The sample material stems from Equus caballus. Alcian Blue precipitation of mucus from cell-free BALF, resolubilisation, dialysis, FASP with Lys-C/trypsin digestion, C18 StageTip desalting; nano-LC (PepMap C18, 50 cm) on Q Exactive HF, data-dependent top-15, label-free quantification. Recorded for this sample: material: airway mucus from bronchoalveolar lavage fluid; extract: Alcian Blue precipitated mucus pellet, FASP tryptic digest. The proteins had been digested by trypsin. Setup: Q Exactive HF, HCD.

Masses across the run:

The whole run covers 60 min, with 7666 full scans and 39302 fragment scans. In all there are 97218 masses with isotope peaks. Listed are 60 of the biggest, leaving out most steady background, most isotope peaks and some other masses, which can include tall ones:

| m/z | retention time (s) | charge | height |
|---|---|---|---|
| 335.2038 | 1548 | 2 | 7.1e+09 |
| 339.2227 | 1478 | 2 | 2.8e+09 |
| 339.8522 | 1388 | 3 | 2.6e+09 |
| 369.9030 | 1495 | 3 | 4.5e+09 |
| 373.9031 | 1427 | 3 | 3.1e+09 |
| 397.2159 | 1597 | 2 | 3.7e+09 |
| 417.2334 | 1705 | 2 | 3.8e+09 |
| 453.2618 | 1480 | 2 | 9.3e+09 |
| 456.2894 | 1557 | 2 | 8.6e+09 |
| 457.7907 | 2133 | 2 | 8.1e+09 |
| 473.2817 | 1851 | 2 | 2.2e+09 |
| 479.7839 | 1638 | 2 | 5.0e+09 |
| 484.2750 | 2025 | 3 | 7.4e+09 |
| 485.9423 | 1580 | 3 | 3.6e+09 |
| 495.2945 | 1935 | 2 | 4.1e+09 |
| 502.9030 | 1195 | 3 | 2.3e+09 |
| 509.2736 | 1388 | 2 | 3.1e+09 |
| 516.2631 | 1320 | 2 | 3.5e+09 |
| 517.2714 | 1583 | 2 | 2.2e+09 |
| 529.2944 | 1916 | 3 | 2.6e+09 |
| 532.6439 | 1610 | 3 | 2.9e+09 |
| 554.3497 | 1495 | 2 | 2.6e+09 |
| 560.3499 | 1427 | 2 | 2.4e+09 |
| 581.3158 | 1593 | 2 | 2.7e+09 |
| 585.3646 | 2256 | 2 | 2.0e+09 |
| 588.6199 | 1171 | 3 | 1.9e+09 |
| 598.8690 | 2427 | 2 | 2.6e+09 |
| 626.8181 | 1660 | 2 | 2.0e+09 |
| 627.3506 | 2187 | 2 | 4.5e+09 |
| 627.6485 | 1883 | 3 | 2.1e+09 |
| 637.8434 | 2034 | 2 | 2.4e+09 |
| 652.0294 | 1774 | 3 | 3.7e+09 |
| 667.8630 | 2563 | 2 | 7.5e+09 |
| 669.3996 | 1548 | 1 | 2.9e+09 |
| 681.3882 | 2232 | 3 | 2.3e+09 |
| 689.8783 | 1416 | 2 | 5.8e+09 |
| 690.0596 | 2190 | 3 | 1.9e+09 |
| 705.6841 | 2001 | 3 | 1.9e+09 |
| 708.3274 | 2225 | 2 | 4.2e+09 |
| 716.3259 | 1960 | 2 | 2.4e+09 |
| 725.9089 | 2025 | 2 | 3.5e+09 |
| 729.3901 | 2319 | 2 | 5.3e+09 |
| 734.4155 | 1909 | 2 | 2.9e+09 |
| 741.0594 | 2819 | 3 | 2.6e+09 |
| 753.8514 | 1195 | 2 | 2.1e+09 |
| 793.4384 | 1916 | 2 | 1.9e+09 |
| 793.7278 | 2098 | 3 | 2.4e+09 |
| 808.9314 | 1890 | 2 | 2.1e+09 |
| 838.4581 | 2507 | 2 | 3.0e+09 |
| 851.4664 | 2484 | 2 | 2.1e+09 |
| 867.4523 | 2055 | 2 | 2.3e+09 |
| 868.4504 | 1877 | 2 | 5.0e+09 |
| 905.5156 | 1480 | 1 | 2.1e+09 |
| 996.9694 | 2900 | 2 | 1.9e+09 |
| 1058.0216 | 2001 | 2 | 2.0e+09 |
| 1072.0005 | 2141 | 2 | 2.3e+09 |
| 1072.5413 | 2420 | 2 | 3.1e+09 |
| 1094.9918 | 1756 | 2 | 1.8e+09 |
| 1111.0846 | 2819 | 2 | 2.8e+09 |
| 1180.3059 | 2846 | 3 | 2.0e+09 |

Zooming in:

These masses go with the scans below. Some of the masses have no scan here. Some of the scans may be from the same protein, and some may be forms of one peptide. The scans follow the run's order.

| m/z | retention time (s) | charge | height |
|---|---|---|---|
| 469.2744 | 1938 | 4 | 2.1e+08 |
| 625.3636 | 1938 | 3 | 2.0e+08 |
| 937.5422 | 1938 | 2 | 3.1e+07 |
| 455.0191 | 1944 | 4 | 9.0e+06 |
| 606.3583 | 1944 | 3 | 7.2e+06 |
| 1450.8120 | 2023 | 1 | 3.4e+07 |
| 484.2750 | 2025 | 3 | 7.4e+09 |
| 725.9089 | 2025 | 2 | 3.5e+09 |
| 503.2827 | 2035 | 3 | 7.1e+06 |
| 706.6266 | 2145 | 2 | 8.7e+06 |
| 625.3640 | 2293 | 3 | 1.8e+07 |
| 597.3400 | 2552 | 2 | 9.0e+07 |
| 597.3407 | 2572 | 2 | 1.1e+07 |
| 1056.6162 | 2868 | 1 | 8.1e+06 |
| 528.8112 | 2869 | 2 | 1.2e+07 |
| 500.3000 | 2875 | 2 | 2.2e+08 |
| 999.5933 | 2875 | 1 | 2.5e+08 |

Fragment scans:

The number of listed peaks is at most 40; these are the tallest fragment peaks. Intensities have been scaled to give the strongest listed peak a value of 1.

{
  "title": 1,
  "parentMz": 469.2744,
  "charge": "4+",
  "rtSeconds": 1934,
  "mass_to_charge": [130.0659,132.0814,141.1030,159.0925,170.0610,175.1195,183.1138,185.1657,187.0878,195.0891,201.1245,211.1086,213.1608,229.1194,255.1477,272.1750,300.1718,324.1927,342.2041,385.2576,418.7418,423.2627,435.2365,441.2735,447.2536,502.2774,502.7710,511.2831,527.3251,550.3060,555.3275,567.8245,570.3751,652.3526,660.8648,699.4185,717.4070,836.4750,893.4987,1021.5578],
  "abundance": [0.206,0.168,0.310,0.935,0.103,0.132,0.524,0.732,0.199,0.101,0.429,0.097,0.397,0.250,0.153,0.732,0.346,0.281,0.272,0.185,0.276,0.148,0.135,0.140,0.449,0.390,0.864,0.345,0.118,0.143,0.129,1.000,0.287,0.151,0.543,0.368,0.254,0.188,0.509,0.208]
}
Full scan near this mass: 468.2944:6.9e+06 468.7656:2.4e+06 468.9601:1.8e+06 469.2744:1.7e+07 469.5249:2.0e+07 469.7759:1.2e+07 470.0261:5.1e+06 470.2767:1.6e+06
Proposed peptide: EVLVLWLQGHEK[+57.0215]LPR
Match confidence: 0.90
Protein: Ig-like domain-containing protein (A0A9L0SDG9)
Matched peaks:
m/z 159.0925: immonium W
m/z 175.1195: y1
m/z 185.1657: int(VL-CO)
m/z 195.0891: int(GH)
m/z 201.1245: a2
m/z 211.1086: b2-H2O
m/z 213.1608: int(VL)
m/z 229.1194: b2
m/z 255.1477: y2-NH3
m/z 272.1750: y2
m/z 300.1718: int(LW)
m/z 324.1927: b3-H2O
m/z 342.2041: b3
m/z 385.2576: y3
m/z 418.7418: y6++
m/z 423.2627: b4-H2O
m/z 441.2735: b4
m/z 447.2536: y7++
m/z 502.2774: y8-H2O++
m/z 502.7710: y8-NH3++
m/z 511.2831: y8++
m/z 567.8245: y9++
m/z 570.3751: y4
m/z 652.3526: y10-NH3++
m/z 660.8648: y10++
m/z 699.4185: y5
m/z 717.4070: y11++
m/z 836.4750: y6
m/z 893.4987: y7
m/z 1021.5578: y8

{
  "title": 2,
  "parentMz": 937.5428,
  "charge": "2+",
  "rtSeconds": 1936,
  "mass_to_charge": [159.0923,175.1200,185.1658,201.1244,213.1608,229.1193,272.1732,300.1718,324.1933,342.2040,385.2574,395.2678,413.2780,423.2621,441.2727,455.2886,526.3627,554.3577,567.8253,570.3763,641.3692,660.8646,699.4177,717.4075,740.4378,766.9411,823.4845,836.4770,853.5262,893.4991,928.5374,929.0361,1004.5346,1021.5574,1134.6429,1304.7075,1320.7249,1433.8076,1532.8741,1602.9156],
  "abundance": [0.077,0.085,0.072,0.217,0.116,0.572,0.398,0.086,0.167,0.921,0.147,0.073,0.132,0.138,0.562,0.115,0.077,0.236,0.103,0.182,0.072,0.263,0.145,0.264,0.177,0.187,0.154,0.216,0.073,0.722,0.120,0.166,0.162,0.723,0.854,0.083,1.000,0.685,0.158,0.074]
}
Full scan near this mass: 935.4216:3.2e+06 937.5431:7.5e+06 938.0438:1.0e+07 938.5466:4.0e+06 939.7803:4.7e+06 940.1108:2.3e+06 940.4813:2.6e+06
The same neutral mass as scan 1, in a different charge state and at about the same time. The peaks in common include that scan's y4, y5, y6, y7, y8, y9++, y10++ and y11++.
Proposed peptide: EVLVLWLQGHEK[+57.0215]LPR
Match confidence: 0.90
Protein: Ig-like domain-containing protein (A0A9L0SDG9)
Matched peaks:
m/z 159.0923: immonium W
m/z 175.1200: y1
m/z 185.1658: int(VL-CO)
m/z 201.1244: a2
m/z 213.1608: int(VL)
m/z 229.1193: b2
m/z 272.1732: y2
m/z 300.1718: int(LW)
m/z 324.1933: b3-H2O
m/z 342.2040: b3
m/z 385.2574: y3
m/z 413.2780: a4
m/z 423.2621: b4-H2O
m/z 441.2727: b4
m/z 526.3627: a5
m/z 554.3577: b5
m/z 567.8253: y9++
m/z 570.3763: y4
m/z 660.8646: y10++
m/z 699.4177: y5
m/z 717.4075: y11++
m/z 740.4378: b6
m/z 766.9411: y12++
m/z 823.4845: y13++
m/z 836.4770: y6
m/z 853.5262: b7
m/z 893.4991: y7
m/z 928.5374: p-H2O++
m/z 929.0361: p-H2O++ isotope
m/z 1004.5346: y8-NH3
m/z 1021.5574: y8
m/z 1134.6429: y9
m/z 1304.7075: b11
m/z 1320.7249: y10
m/z 1433.8076: y11
m/z 1532.8741: y12
m/z 1602.9156: b13

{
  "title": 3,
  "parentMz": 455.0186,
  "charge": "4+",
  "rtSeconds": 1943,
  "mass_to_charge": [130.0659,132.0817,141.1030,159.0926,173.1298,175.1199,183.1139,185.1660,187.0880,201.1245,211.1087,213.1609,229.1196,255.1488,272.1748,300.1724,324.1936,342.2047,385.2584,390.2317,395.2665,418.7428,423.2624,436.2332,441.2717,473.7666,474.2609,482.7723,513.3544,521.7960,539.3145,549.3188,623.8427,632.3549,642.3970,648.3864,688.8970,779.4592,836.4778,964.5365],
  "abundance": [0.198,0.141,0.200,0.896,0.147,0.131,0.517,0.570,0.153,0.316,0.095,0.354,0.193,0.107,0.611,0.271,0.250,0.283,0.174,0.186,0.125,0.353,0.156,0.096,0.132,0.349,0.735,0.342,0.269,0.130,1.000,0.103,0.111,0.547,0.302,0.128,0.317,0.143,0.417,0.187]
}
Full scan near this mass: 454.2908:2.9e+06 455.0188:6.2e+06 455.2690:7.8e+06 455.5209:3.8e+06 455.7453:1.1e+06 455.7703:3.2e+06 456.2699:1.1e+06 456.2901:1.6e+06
Compared with scan 1, the neutral mass is about 57.02 Da lighter. Shared peaks include scan 1's b2, b3, b4, y1, y2 and y3. Shifted by that mass, divided by the ion's charge: that scan's y4 to 513.3544, y5 to 642.3970, y6 to 779.4592, y6++ to 390.2317, y7 to 836.4778.
Proposed peptide: EVLVLWLQGHEKLPR
Match confidence: 0.99
Protein: Ig-like domain-containing protein (A0A9L0SDG9)
Matched peaks:
m/z 159.0926: immonium W
m/z 175.1199: y1
m/z 185.1660: int(VL-CO)
m/z 201.1245: a2
m/z 211.1087: b2-H2O
m/z 213.1609: int(VL)
m/z 229.1196: b2
m/z 255.1488: y2-NH3
m/z 272.1748: y2
m/z 300.1724: int(LW)
m/z 324.1936: b3-H2O
m/z 342.2047: b3
m/z 385.2584: y3
m/z 390.2317: y6++
m/z 418.7428: y7++
m/z 423.2624: b4-H2O
m/z 436.2332: int(LQGH)
m/z 441.2717: b4
m/z 473.7666: y8-H2O++
m/z 474.2609: y8-NH3++
m/z 482.7723: y8++
m/z 513.3544: y4
m/z 539.3145: y9++
m/z 623.8427: y10-NH3++
m/z 632.3549: y10++
m/z 642.3970: y5
m/z 688.8970: y11++
m/z 779.4592: y6
m/z 836.4778: y7
m/z 964.5365: y8

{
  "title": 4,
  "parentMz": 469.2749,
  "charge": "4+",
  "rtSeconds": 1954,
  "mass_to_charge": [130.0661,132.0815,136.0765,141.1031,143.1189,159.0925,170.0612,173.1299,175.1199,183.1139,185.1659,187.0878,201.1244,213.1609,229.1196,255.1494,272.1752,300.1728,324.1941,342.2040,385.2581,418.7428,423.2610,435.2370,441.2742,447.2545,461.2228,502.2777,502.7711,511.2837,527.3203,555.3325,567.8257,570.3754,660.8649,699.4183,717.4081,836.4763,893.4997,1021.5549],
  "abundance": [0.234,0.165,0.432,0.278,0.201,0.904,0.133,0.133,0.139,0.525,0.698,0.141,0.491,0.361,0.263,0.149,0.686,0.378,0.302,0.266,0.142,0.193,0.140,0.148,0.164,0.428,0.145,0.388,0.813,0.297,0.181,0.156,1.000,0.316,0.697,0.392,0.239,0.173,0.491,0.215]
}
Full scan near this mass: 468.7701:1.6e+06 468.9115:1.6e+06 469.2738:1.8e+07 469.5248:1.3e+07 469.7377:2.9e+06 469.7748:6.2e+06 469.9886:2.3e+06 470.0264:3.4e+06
The same neutral mass as scan 2, in a different charge state and at about the same time. Recurring here: that scan's y4, y5, y6, y7, y8, y9++, y10++ and y11++.
Proposed peptide: EVLVLWLQGHEK[+57.0215]LPR
Match confidence: 0.90
Protein: Ig-like domain-containing protein (A0A9L0SDG9)
Matched peaks:
m/z 159.0925: immonium W
m/z 175.1199: y1
m/z 185.1659: int(VL-CO)
m/z 201.1244: a2
m/z 213.1609: int(VL)
m/z 229.1196: b2
m/z 255.1494: y2-NH3
m/z 272.1752: y2
m/z 300.1728: int(LW)
m/z 324.1941: b3-H2O
m/z 342.2040: b3
m/z 385.2581: y3
m/z 418.7428: y6++
m/z 423.2610: b4-H2O
m/z 441.2742: b4
m/z 447.2545: y7++
m/z 502.2777: y8-H2O++
m/z 502.7711: y8-NH3++
m/z 511.2837: y8++
m/z 567.8257: y9++
m/z 570.3754: y4
m/z 660.8649: y10++
m/z 699.4183: y5
m/z 717.4081: y11++
m/z 836.4763: y6
m/z 893.4997: y7
m/z 1021.5549: y8

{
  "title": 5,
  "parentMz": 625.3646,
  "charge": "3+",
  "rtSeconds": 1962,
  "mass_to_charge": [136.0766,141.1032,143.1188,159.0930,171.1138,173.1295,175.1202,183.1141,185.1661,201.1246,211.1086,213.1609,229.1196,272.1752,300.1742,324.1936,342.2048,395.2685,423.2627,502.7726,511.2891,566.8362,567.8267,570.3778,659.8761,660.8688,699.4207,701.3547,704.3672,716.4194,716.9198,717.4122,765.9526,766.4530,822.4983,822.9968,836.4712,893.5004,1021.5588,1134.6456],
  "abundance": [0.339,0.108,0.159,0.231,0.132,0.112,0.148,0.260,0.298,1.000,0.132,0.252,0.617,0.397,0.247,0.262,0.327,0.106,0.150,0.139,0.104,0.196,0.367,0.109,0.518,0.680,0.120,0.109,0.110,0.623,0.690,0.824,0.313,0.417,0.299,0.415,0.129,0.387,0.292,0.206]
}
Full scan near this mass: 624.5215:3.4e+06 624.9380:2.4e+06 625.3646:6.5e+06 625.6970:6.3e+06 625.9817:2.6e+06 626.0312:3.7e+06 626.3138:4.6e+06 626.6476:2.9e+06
Same neutral mass as scan 2, in a different charge state and at about the same time. Shared peaks include scan 2's y5, y6, y7, y8, y9, y9++, y10++ and y11++.
Proposed peptide: EVLVLWLQGHEK[+57.0215]LPR
Match confidence: 0.75
Other contenders: none of these 0.25
Protein: Ig-like domain-containing protein (A0A9L0SDG9), if the peptide is right
Matched peaks:
m/z 159.0930: immonium W
m/z 175.1202: y1
m/z 185.1661: int(VL-CO)
m/z 201.1246: a2
m/z 211.1086: b2-H2O
m/z 213.1609: int(VL)
m/z 229.1196: b2
m/z 272.1752: y2
m/z 300.1742: int(LW)
m/z 324.1936: b3-H2O
m/z 342.2048: b3
m/z 423.2627: b4-H2O
m/z 502.7726: y8-NH3++
m/z 511.2891: y8++
m/z 567.8267: y9++
m/z 570.3778: y4
m/z 660.8688: y10++
m/z 699.4207: y5
m/z 717.4122: y11++
m/z 836.4712: y6
m/z 893.5004: y7
m/z 1021.5588: y8
m/z 1134.6456: y9

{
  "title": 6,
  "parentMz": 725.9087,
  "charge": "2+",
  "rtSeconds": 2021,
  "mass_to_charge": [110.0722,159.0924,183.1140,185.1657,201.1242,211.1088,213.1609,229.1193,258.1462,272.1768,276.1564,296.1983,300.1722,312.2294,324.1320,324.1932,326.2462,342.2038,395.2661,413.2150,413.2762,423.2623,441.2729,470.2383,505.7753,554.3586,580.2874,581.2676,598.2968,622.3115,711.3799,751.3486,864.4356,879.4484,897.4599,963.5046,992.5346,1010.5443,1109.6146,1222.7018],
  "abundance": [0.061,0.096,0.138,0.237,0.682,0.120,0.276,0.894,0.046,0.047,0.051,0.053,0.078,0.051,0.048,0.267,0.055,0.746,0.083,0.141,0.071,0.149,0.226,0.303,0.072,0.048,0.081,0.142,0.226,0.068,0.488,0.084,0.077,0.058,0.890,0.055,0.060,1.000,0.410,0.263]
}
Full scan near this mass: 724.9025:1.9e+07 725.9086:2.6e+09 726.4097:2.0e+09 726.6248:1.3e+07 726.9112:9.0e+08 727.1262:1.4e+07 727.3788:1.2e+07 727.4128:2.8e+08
Against scan 3, the neutral mass is about 366.24 Da lighter. Shared peaks include scan 3's b2, b3 and b4. Shifted by that mass, divided by the ion's charge: scan 3's y5 to 276.1564 (y2 here), y6 to 413.2150 (y3 here), y7 to 470.2383 (y4 here), y8 to 598.2968 (y5 here), y11++ to 505.7753 (y8++ here).
Proposed peptide: EVLVLWLQGHEK
Match confidence: 0.99
Protein: Ig-like domain-containing protein (A0A9L0SDG9)
Matched peaks:
m/z 110.0722: immonium H
m/z 159.0924: immonium W
m/z 185.1657: int(VL-CO)
m/z 201.1242: a2
m/z 211.1088: b2-H2O
m/z 213.1609: int(VL)
m/z 229.1193: b2
m/z 258.1462: y2-H2O
m/z 272.1768: int(LW-CO)
m/z 276.1564: y2
m/z 300.1722: int(LW)
m/z 312.2294: int(VLV)
m/z 324.1320: int(GHE)
m/z 324.1932: b3-H2O
m/z 326.2462: int(LVL)
m/z 342.2038: b3
m/z 413.2150: y3
m/z 413.2762: a4
m/z 423.2623: b4-H2O
m/z 441.2729: b4
m/z 470.2383: y4
m/z 505.7753: y8++
m/z 554.3586: b5
m/z 580.2874: y5-H2O
m/z 581.2676: y5-NH3
m/z 598.2968: y5
m/z 711.3799: y6
m/z 879.4484: y7-H2O
m/z 897.4599: y7
m/z 992.5346: y8-H2O
m/z 1010.5443: y8
m/z 1109.6146: y9
m/z 1222.7018: y10

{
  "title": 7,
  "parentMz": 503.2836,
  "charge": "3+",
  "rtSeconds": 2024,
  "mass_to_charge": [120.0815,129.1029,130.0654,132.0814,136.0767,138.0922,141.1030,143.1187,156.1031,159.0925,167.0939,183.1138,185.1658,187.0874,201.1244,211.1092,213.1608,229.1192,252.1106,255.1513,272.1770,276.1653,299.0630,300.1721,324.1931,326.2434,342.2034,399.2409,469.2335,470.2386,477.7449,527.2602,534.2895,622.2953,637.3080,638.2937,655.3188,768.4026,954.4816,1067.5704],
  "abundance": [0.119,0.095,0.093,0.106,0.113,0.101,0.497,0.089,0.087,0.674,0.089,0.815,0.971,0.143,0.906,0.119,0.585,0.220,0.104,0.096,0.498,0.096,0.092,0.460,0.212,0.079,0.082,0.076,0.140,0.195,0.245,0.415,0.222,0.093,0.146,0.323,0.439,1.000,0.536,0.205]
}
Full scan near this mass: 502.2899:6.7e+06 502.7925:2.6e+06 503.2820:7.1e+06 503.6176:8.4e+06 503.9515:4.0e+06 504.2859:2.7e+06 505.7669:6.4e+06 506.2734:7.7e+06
Relative to scan 6, the neutral mass is about 57.03 Da heavier. Shared peaks include scan 6's b2 and b3. Moved by the same mass: scan 6's y3 to 470.2386, y4 to 527.2602, y5 to 655.3188, y6 to 768.4026, y7 to 954.4816.
Proposed peptide: EVLVLWLQGH[+57.0215]EK
Match confidence: 0.60
Other contenders: EVLVLWLQGHEK[+57.0215] 0.10; EVLVLWLQGHE[+57.0215]K 0.05; none of these 0.25
The site of the modification is ambiguous.
Protein: Ig-like domain-containing protein (A0A9L0SDG9), if the peptide is right
Matched peaks, taking the likeliest candidate:
m/z 129.1029: y1-H2O
m/z 159.0925: immonium W
m/z 185.1658: int(VL-CO)
m/z 201.1244: a2
m/z 211.1092: b2-H2O
m/z 213.1608: int(VL)
m/z 229.1192: b2
m/z 252.1106: int(GH[+57.0215])
m/z 272.1770: int(LW-CO)
m/z 300.1721: int(LW)
m/z 324.1931: b3-H2O
m/z 326.2434: int(LVL)
m/z 342.2034: b3
m/z 399.2409: int(VLW)
m/z 469.2335: y7-NH3++
m/z 470.2386: y3
m/z 477.7449: y7++
m/z 527.2602: y4
m/z 534.2895: y8++
m/z 637.3080: y5-H2O
m/z 638.2937: y5-NH3
m/z 655.3188: y5
m/z 768.4026: y6
m/z 954.4816: y7
m/z 1067.5704: y8

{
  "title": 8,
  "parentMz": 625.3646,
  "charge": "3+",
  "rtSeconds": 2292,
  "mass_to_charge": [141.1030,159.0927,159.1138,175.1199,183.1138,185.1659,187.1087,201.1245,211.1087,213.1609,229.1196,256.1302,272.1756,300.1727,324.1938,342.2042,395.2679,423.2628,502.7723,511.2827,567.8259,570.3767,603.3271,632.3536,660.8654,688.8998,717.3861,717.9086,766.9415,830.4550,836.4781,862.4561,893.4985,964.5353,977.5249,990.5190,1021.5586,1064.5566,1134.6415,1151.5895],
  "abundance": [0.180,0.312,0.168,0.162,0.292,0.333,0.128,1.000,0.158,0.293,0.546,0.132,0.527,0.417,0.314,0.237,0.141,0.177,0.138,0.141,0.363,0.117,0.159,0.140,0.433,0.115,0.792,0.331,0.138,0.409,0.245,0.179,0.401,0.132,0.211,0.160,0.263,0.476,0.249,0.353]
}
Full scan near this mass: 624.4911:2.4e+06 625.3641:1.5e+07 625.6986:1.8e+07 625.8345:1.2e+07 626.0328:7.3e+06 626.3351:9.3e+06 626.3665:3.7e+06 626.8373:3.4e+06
The same neutral mass as scan 2, in a different charge state, but 6 min later. The peaks in common include that scan's y4, y6, y7, y8, y9, y9++, y10++ and y12++.
Proposed peptide: EVLVLWLQGHEK[+57.0215]LPR
Match confidence: 0.70
Other contenders: none of these 0.30
Protein: Ig-like domain-containing protein (A0A9L0SDG9), if the peptide is right
Matched peaks:
m/z 159.0927: immonium W
m/z 175.1199: y1
m/z 185.1659: int(VL-CO)
m/z 201.1245: a2
m/z 211.1087: b2-H2O
m/z 213.1609: int(VL)
m/z 229.1196: b2
m/z 272.1756: y2
m/z 300.1727: int(LW)
m/z 324.1938: b3-H2O
m/z 342.2042: b3
m/z 423.2628: b4-H2O
m/z 502.7723: y8-NH3++
m/z 511.2827: y8++
m/z 567.8259: y9++
m/z 570.3767: y4
m/z 660.8654: y10++
m/z 766.9415: y12++
m/z 836.4781: y6
m/z 893.4985: y7
m/z 1021.5586: y8
m/z 1134.6415: y9

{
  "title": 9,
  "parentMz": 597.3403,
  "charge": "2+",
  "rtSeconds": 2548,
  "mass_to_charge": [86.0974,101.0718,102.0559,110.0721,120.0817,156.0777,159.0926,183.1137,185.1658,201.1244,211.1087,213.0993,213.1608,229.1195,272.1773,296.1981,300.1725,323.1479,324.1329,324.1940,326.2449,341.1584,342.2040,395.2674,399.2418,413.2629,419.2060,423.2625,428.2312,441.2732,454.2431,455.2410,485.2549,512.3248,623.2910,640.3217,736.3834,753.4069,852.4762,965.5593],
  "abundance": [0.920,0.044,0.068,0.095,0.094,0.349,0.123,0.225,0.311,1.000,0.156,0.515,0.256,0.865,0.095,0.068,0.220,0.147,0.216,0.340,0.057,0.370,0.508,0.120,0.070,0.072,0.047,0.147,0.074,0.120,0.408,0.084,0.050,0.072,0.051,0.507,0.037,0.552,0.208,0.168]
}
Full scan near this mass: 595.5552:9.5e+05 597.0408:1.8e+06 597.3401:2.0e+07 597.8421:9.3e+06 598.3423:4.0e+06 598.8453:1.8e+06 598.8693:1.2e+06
Against scan 6, this peptide measures about 257.14 Da lighter. Shared peaks include that scan's b2, b3 and b4. Moved by the same mass: that scan's y3 to 156.0777 (y1 here), y4 to 213.0993 (y2 here), y5 to 341.1584 (y3 here), y6 to 454.2431 (y4 here), y7 to 640.3217 (y5 here).
Proposed peptide: EVLVLWLQGH
Match confidence: 0.99
Protein: Ig-like domain-containing protein (A0A9L0SDG9)
Matched peaks:
m/z 86.0974: immonium L/I
m/z 101.0718: immonium Q
m/z 102.0559: a1
m/z 110.0721: immonium H
m/z 156.0777: y1
m/z 159.0926: immonium W
m/z 185.1658: int(VL-CO)
m/z 201.1244: a2
m/z 211.1087: b2-H2O
m/z 213.0993: y2
m/z 213.1608: int(VL)
m/z 229.1195: b2
m/z 272.1773: int(LW-CO)
m/z 300.1725: int(LW)
m/z 323.1479: y3-H2O
m/z 324.1329: y3-NH3
m/z 324.1940: b3-H2O
m/z 326.2449: int(LVL)
m/z 341.1584: y3
m/z 342.2040: b3
m/z 399.2418: int(VLW)
m/z 423.2625: b4-H2O
m/z 428.2312: int(WLQ)
m/z 441.2732: b4
m/z 454.2431: y4
m/z 485.2549: int(WLQG)
m/z 512.3248: int(LVLW)
m/z 623.2910: y5-NH3
m/z 640.3217: y5
m/z 736.3834: y6-NH3
m/z 753.4069: y6
m/z 852.4762: y7
m/z 965.5593: y8

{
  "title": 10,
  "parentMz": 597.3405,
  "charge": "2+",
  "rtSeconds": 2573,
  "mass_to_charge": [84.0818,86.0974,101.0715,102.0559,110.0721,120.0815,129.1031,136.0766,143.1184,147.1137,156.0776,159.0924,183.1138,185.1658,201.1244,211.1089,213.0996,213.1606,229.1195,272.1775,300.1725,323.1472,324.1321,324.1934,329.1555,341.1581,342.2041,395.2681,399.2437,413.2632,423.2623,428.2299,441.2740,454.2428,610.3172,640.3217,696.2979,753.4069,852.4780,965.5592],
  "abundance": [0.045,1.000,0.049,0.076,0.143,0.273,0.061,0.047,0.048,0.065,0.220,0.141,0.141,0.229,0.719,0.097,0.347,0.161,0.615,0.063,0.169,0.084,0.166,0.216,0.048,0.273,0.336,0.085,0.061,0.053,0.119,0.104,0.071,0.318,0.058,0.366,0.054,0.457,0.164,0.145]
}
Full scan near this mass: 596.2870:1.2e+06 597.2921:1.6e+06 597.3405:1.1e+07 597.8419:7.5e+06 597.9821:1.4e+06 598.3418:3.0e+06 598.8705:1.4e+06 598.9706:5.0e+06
Same precursor as scan 9 and at about the same time. Shared peaks include scan 9's y1, y2, y3, y4, y5, y6, y7 and y8.
Proposed peptide: EVLVLWLQGH
Match confidence: 0.99
Protein: Ig-like domain-containing protein (A0A9L0SDG9)
Matched peaks:
m/z 86.0974: immonium L/I
m/z 101.0715: immonium Q
m/z 102.0559: a1
m/z 110.0721: immonium H
m/z 156.0776: y1
m/z 159.0924: immonium W
m/z 185.1658: int(VL-CO)
m/z 201.1244: a2
m/z 211.1089: b2-H2O
m/z 213.0996: y2
m/z 213.1606: int(VL)
m/z 229.1195: b2
m/z 272.1775: int(LW-CO)
m/z 300.1725: int(LW)
m/z 323.1472: y3-H2O
m/z 324.1321: y3-NH3
m/z 324.1934: b3-H2O
m/z 341.1581: y3
m/z 342.2041: b3
m/z 399.2437: int(VLW)
m/z 423.2623: b4-H2O
m/z 428.2299: int(WLQ)
m/z 441.2740: b4
m/z 454.2428: y4
m/z 640.3217: y5
m/z 753.4069: y6
m/z 852.4780: y7
m/z 965.5592: y8

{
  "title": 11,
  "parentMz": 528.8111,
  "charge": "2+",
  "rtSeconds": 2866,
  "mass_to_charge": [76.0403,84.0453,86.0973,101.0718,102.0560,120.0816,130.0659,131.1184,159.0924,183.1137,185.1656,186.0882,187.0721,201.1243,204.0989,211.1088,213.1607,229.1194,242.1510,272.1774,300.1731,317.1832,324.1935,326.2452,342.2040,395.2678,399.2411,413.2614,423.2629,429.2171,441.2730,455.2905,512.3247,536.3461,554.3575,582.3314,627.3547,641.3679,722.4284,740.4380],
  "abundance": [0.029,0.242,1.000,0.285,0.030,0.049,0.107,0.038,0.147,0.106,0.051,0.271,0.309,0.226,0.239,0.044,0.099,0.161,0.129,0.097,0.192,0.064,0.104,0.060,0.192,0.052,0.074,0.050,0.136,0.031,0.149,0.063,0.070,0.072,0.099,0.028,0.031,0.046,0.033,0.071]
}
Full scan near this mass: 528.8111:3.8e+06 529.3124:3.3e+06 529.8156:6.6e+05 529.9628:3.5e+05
Compared with scan 9, this peptide measures about 137.06 Da lighter. Recurring here: that scan's b2, b3 and b4. Moved by the same mass: that scan's y2 to 76.0403 (y1 here), y3 to 204.0989 (y2 here), y4 to 317.1832 (y3 here).
Proposed peptide: EVLVLWLQG
Match confidence: 0.99
Protein: Ig-like domain-containing protein (A0A9L0SDG9)
Matched peaks:
m/z 76.0403: y1
m/z 84.0453: immonium E-H2O
m/z 86.0973: immonium L/I
m/z 101.0718: immonium Q
m/z 102.0560: a1
m/z 159.0924: immonium W
m/z 185.1656: int(VL-CO)
m/z 186.0882: y2-H2O
m/z 187.0721: y2-NH3
m/z 201.1243: a2
m/z 204.0989: y2
m/z 211.1088: b2-H2O
m/z 213.1607: int(VL)
m/z 229.1194: b2
m/z 242.1510: int(LQ)
m/z 272.1774: int(LW-CO)
m/z 300.1731: int(LW)
m/z 317.1832: y3
m/z 324.1935: b3-H2O
m/z 326.2452: int(LVL)
m/z 342.2040: b3
m/z 399.2411: int(VLW)
m/z 423.2629: b4-H2O
m/z 441.2730: b4
m/z 512.3247: int(LVLW)
m/z 536.3461: b5-H2O
m/z 554.3575: b5
m/z 722.4284: b6-H2O
m/z 740.4380: b6

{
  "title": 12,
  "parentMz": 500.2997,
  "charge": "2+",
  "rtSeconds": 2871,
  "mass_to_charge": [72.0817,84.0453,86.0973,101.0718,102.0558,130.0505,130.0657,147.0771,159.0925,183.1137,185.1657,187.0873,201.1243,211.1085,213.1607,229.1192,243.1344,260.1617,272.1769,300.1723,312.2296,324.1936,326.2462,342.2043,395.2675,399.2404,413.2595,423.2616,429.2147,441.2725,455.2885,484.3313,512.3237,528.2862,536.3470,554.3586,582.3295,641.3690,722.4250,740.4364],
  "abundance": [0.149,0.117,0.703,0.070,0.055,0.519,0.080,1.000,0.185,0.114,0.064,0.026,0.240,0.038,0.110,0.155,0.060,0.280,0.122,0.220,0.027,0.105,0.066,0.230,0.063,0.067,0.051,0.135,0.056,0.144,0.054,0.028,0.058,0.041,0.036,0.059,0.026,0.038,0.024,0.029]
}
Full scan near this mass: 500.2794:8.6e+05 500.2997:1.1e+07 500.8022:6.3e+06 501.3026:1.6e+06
Against scan 11, this peptide measures about 57.02 Da lighter. The peaks in common include that scan's b2, b3, b4, b5 and b6. Moved by the same mass: that scan's y2 to 147.0771 (y1 here), y3 to 260.1617 (y2 here).
Proposed peptide: EVLVLWLQ
Match confidence: 0.99
Protein: Ig-like domain-containing protein (A0A9L0SDG9)
Matched peaks:
m/z 72.0817: immonium V
m/z 84.0453: immonium E-H2O
m/z 86.0973: immonium L/I
m/z 101.0718: immonium Q
m/z 102.0558: a1
m/z 130.0505: y1-NH3
m/z 147.0771: y1
m/z 159.0925: immonium W
m/z 185.1657: int(VL-CO)
m/z 201.1243: a2
m/z 211.1085: b2-H2O
m/z 213.1607: int(VL)
m/z 229.1192: b2
m/z 243.1344: y2-NH3
m/z 260.1617: y2
m/z 272.1769: int(LW-CO)
m/z 300.1723: int(LW)
m/z 312.2296: int(VLV)
m/z 324.1936: b3-H2O
m/z 326.2462: int(LVL)
m/z 342.2043: b3
m/z 399.2404: int(VLW)
m/z 413.2595: int(LWL)
m/z 423.2616: b4-H2O
m/z 429.2147: y3-NH3
m/z 441.2725: b4
m/z 512.3237: int(LVLW)
m/z 536.3470: b5-H2O
m/z 554.3586: b5
m/z 641.3690: y5-NH3
m/z 722.4250: b6-H2O
m/z 740.4364: b6

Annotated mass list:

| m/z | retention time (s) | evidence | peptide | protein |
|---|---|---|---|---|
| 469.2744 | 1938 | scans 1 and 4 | EVLVLWLQGHEK[+57.0215]LPR | Ig-like domain-containing protein (A0A9L0SDG9) |
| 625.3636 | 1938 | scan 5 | EVLVLWLQGHEK[+57.0215]LPR (uncertain) | Ig-like domain-containing protein (A0A9L0SDG9), if the peptide is right |
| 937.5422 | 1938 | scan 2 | EVLVLWLQGHEK[+57.0215]LPR | Ig-like domain-containing protein (A0A9L0SDG9) |
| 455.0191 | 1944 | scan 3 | EVLVLWLQGHEKLPR | Ig-like domain-containing protein (A0A9L0SDG9) |
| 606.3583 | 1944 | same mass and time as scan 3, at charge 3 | EVLVLWLQGHEKLPR | Ig-like domain-containing protein (A0A9L0SDG9) |
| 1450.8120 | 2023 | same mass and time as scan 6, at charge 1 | EVLVLWLQGHEK | Ig-like domain-containing protein (A0A9L0SDG9) |
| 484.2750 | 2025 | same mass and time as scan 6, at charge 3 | EVLVLWLQGHEK | Ig-like domain-containing protein (A0A9L0SDG9) |
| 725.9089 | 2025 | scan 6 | EVLVLWLQGHEK | Ig-like domain-containing protein (A0A9L0SDG9) |
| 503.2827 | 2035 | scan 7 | EVLVLWLQGH[+57.0215]EK (uncertain) | Ig-like domain-containing protein (A0A9L0SDG9), if the peptide is right |
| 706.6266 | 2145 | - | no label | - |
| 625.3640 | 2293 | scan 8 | EVLVLWLQGHEK[+57.0215]LPR (uncertain) | Ig-like domain-containing protein (A0A9L0SDG9), if the peptide is right |
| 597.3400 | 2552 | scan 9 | EVLVLWLQGH | Ig-like domain-containing protein (A0A9L0SDG9) |
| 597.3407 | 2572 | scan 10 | EVLVLWLQGH | Ig-like domain-containing protein (A0A9L0SDG9) |
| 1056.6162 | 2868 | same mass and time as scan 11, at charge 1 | EVLVLWLQG | Ig-like domain-containing protein (A0A9L0SDG9) |
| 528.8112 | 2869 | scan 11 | EVLVLWLQG | Ig-like domain-containing protein (A0A9L0SDG9) |
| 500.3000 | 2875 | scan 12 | EVLVLWLQ | Ig-like domain-containing protein (A0A9L0SDG9) |
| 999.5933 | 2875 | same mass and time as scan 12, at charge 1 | EVLVLWLQ | Ig-like domain-containing protein (A0A9L0SDG9) |

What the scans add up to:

- Scans 1, 2, 3, 4, 6, 9, 10, 11 and 12: 5 peptides of Ig-like domain-containing protein (A0A9L0SDG9). These scans cover residues 291-305 of its 385 residues. Scans 5, 7 and 8 may belong here too.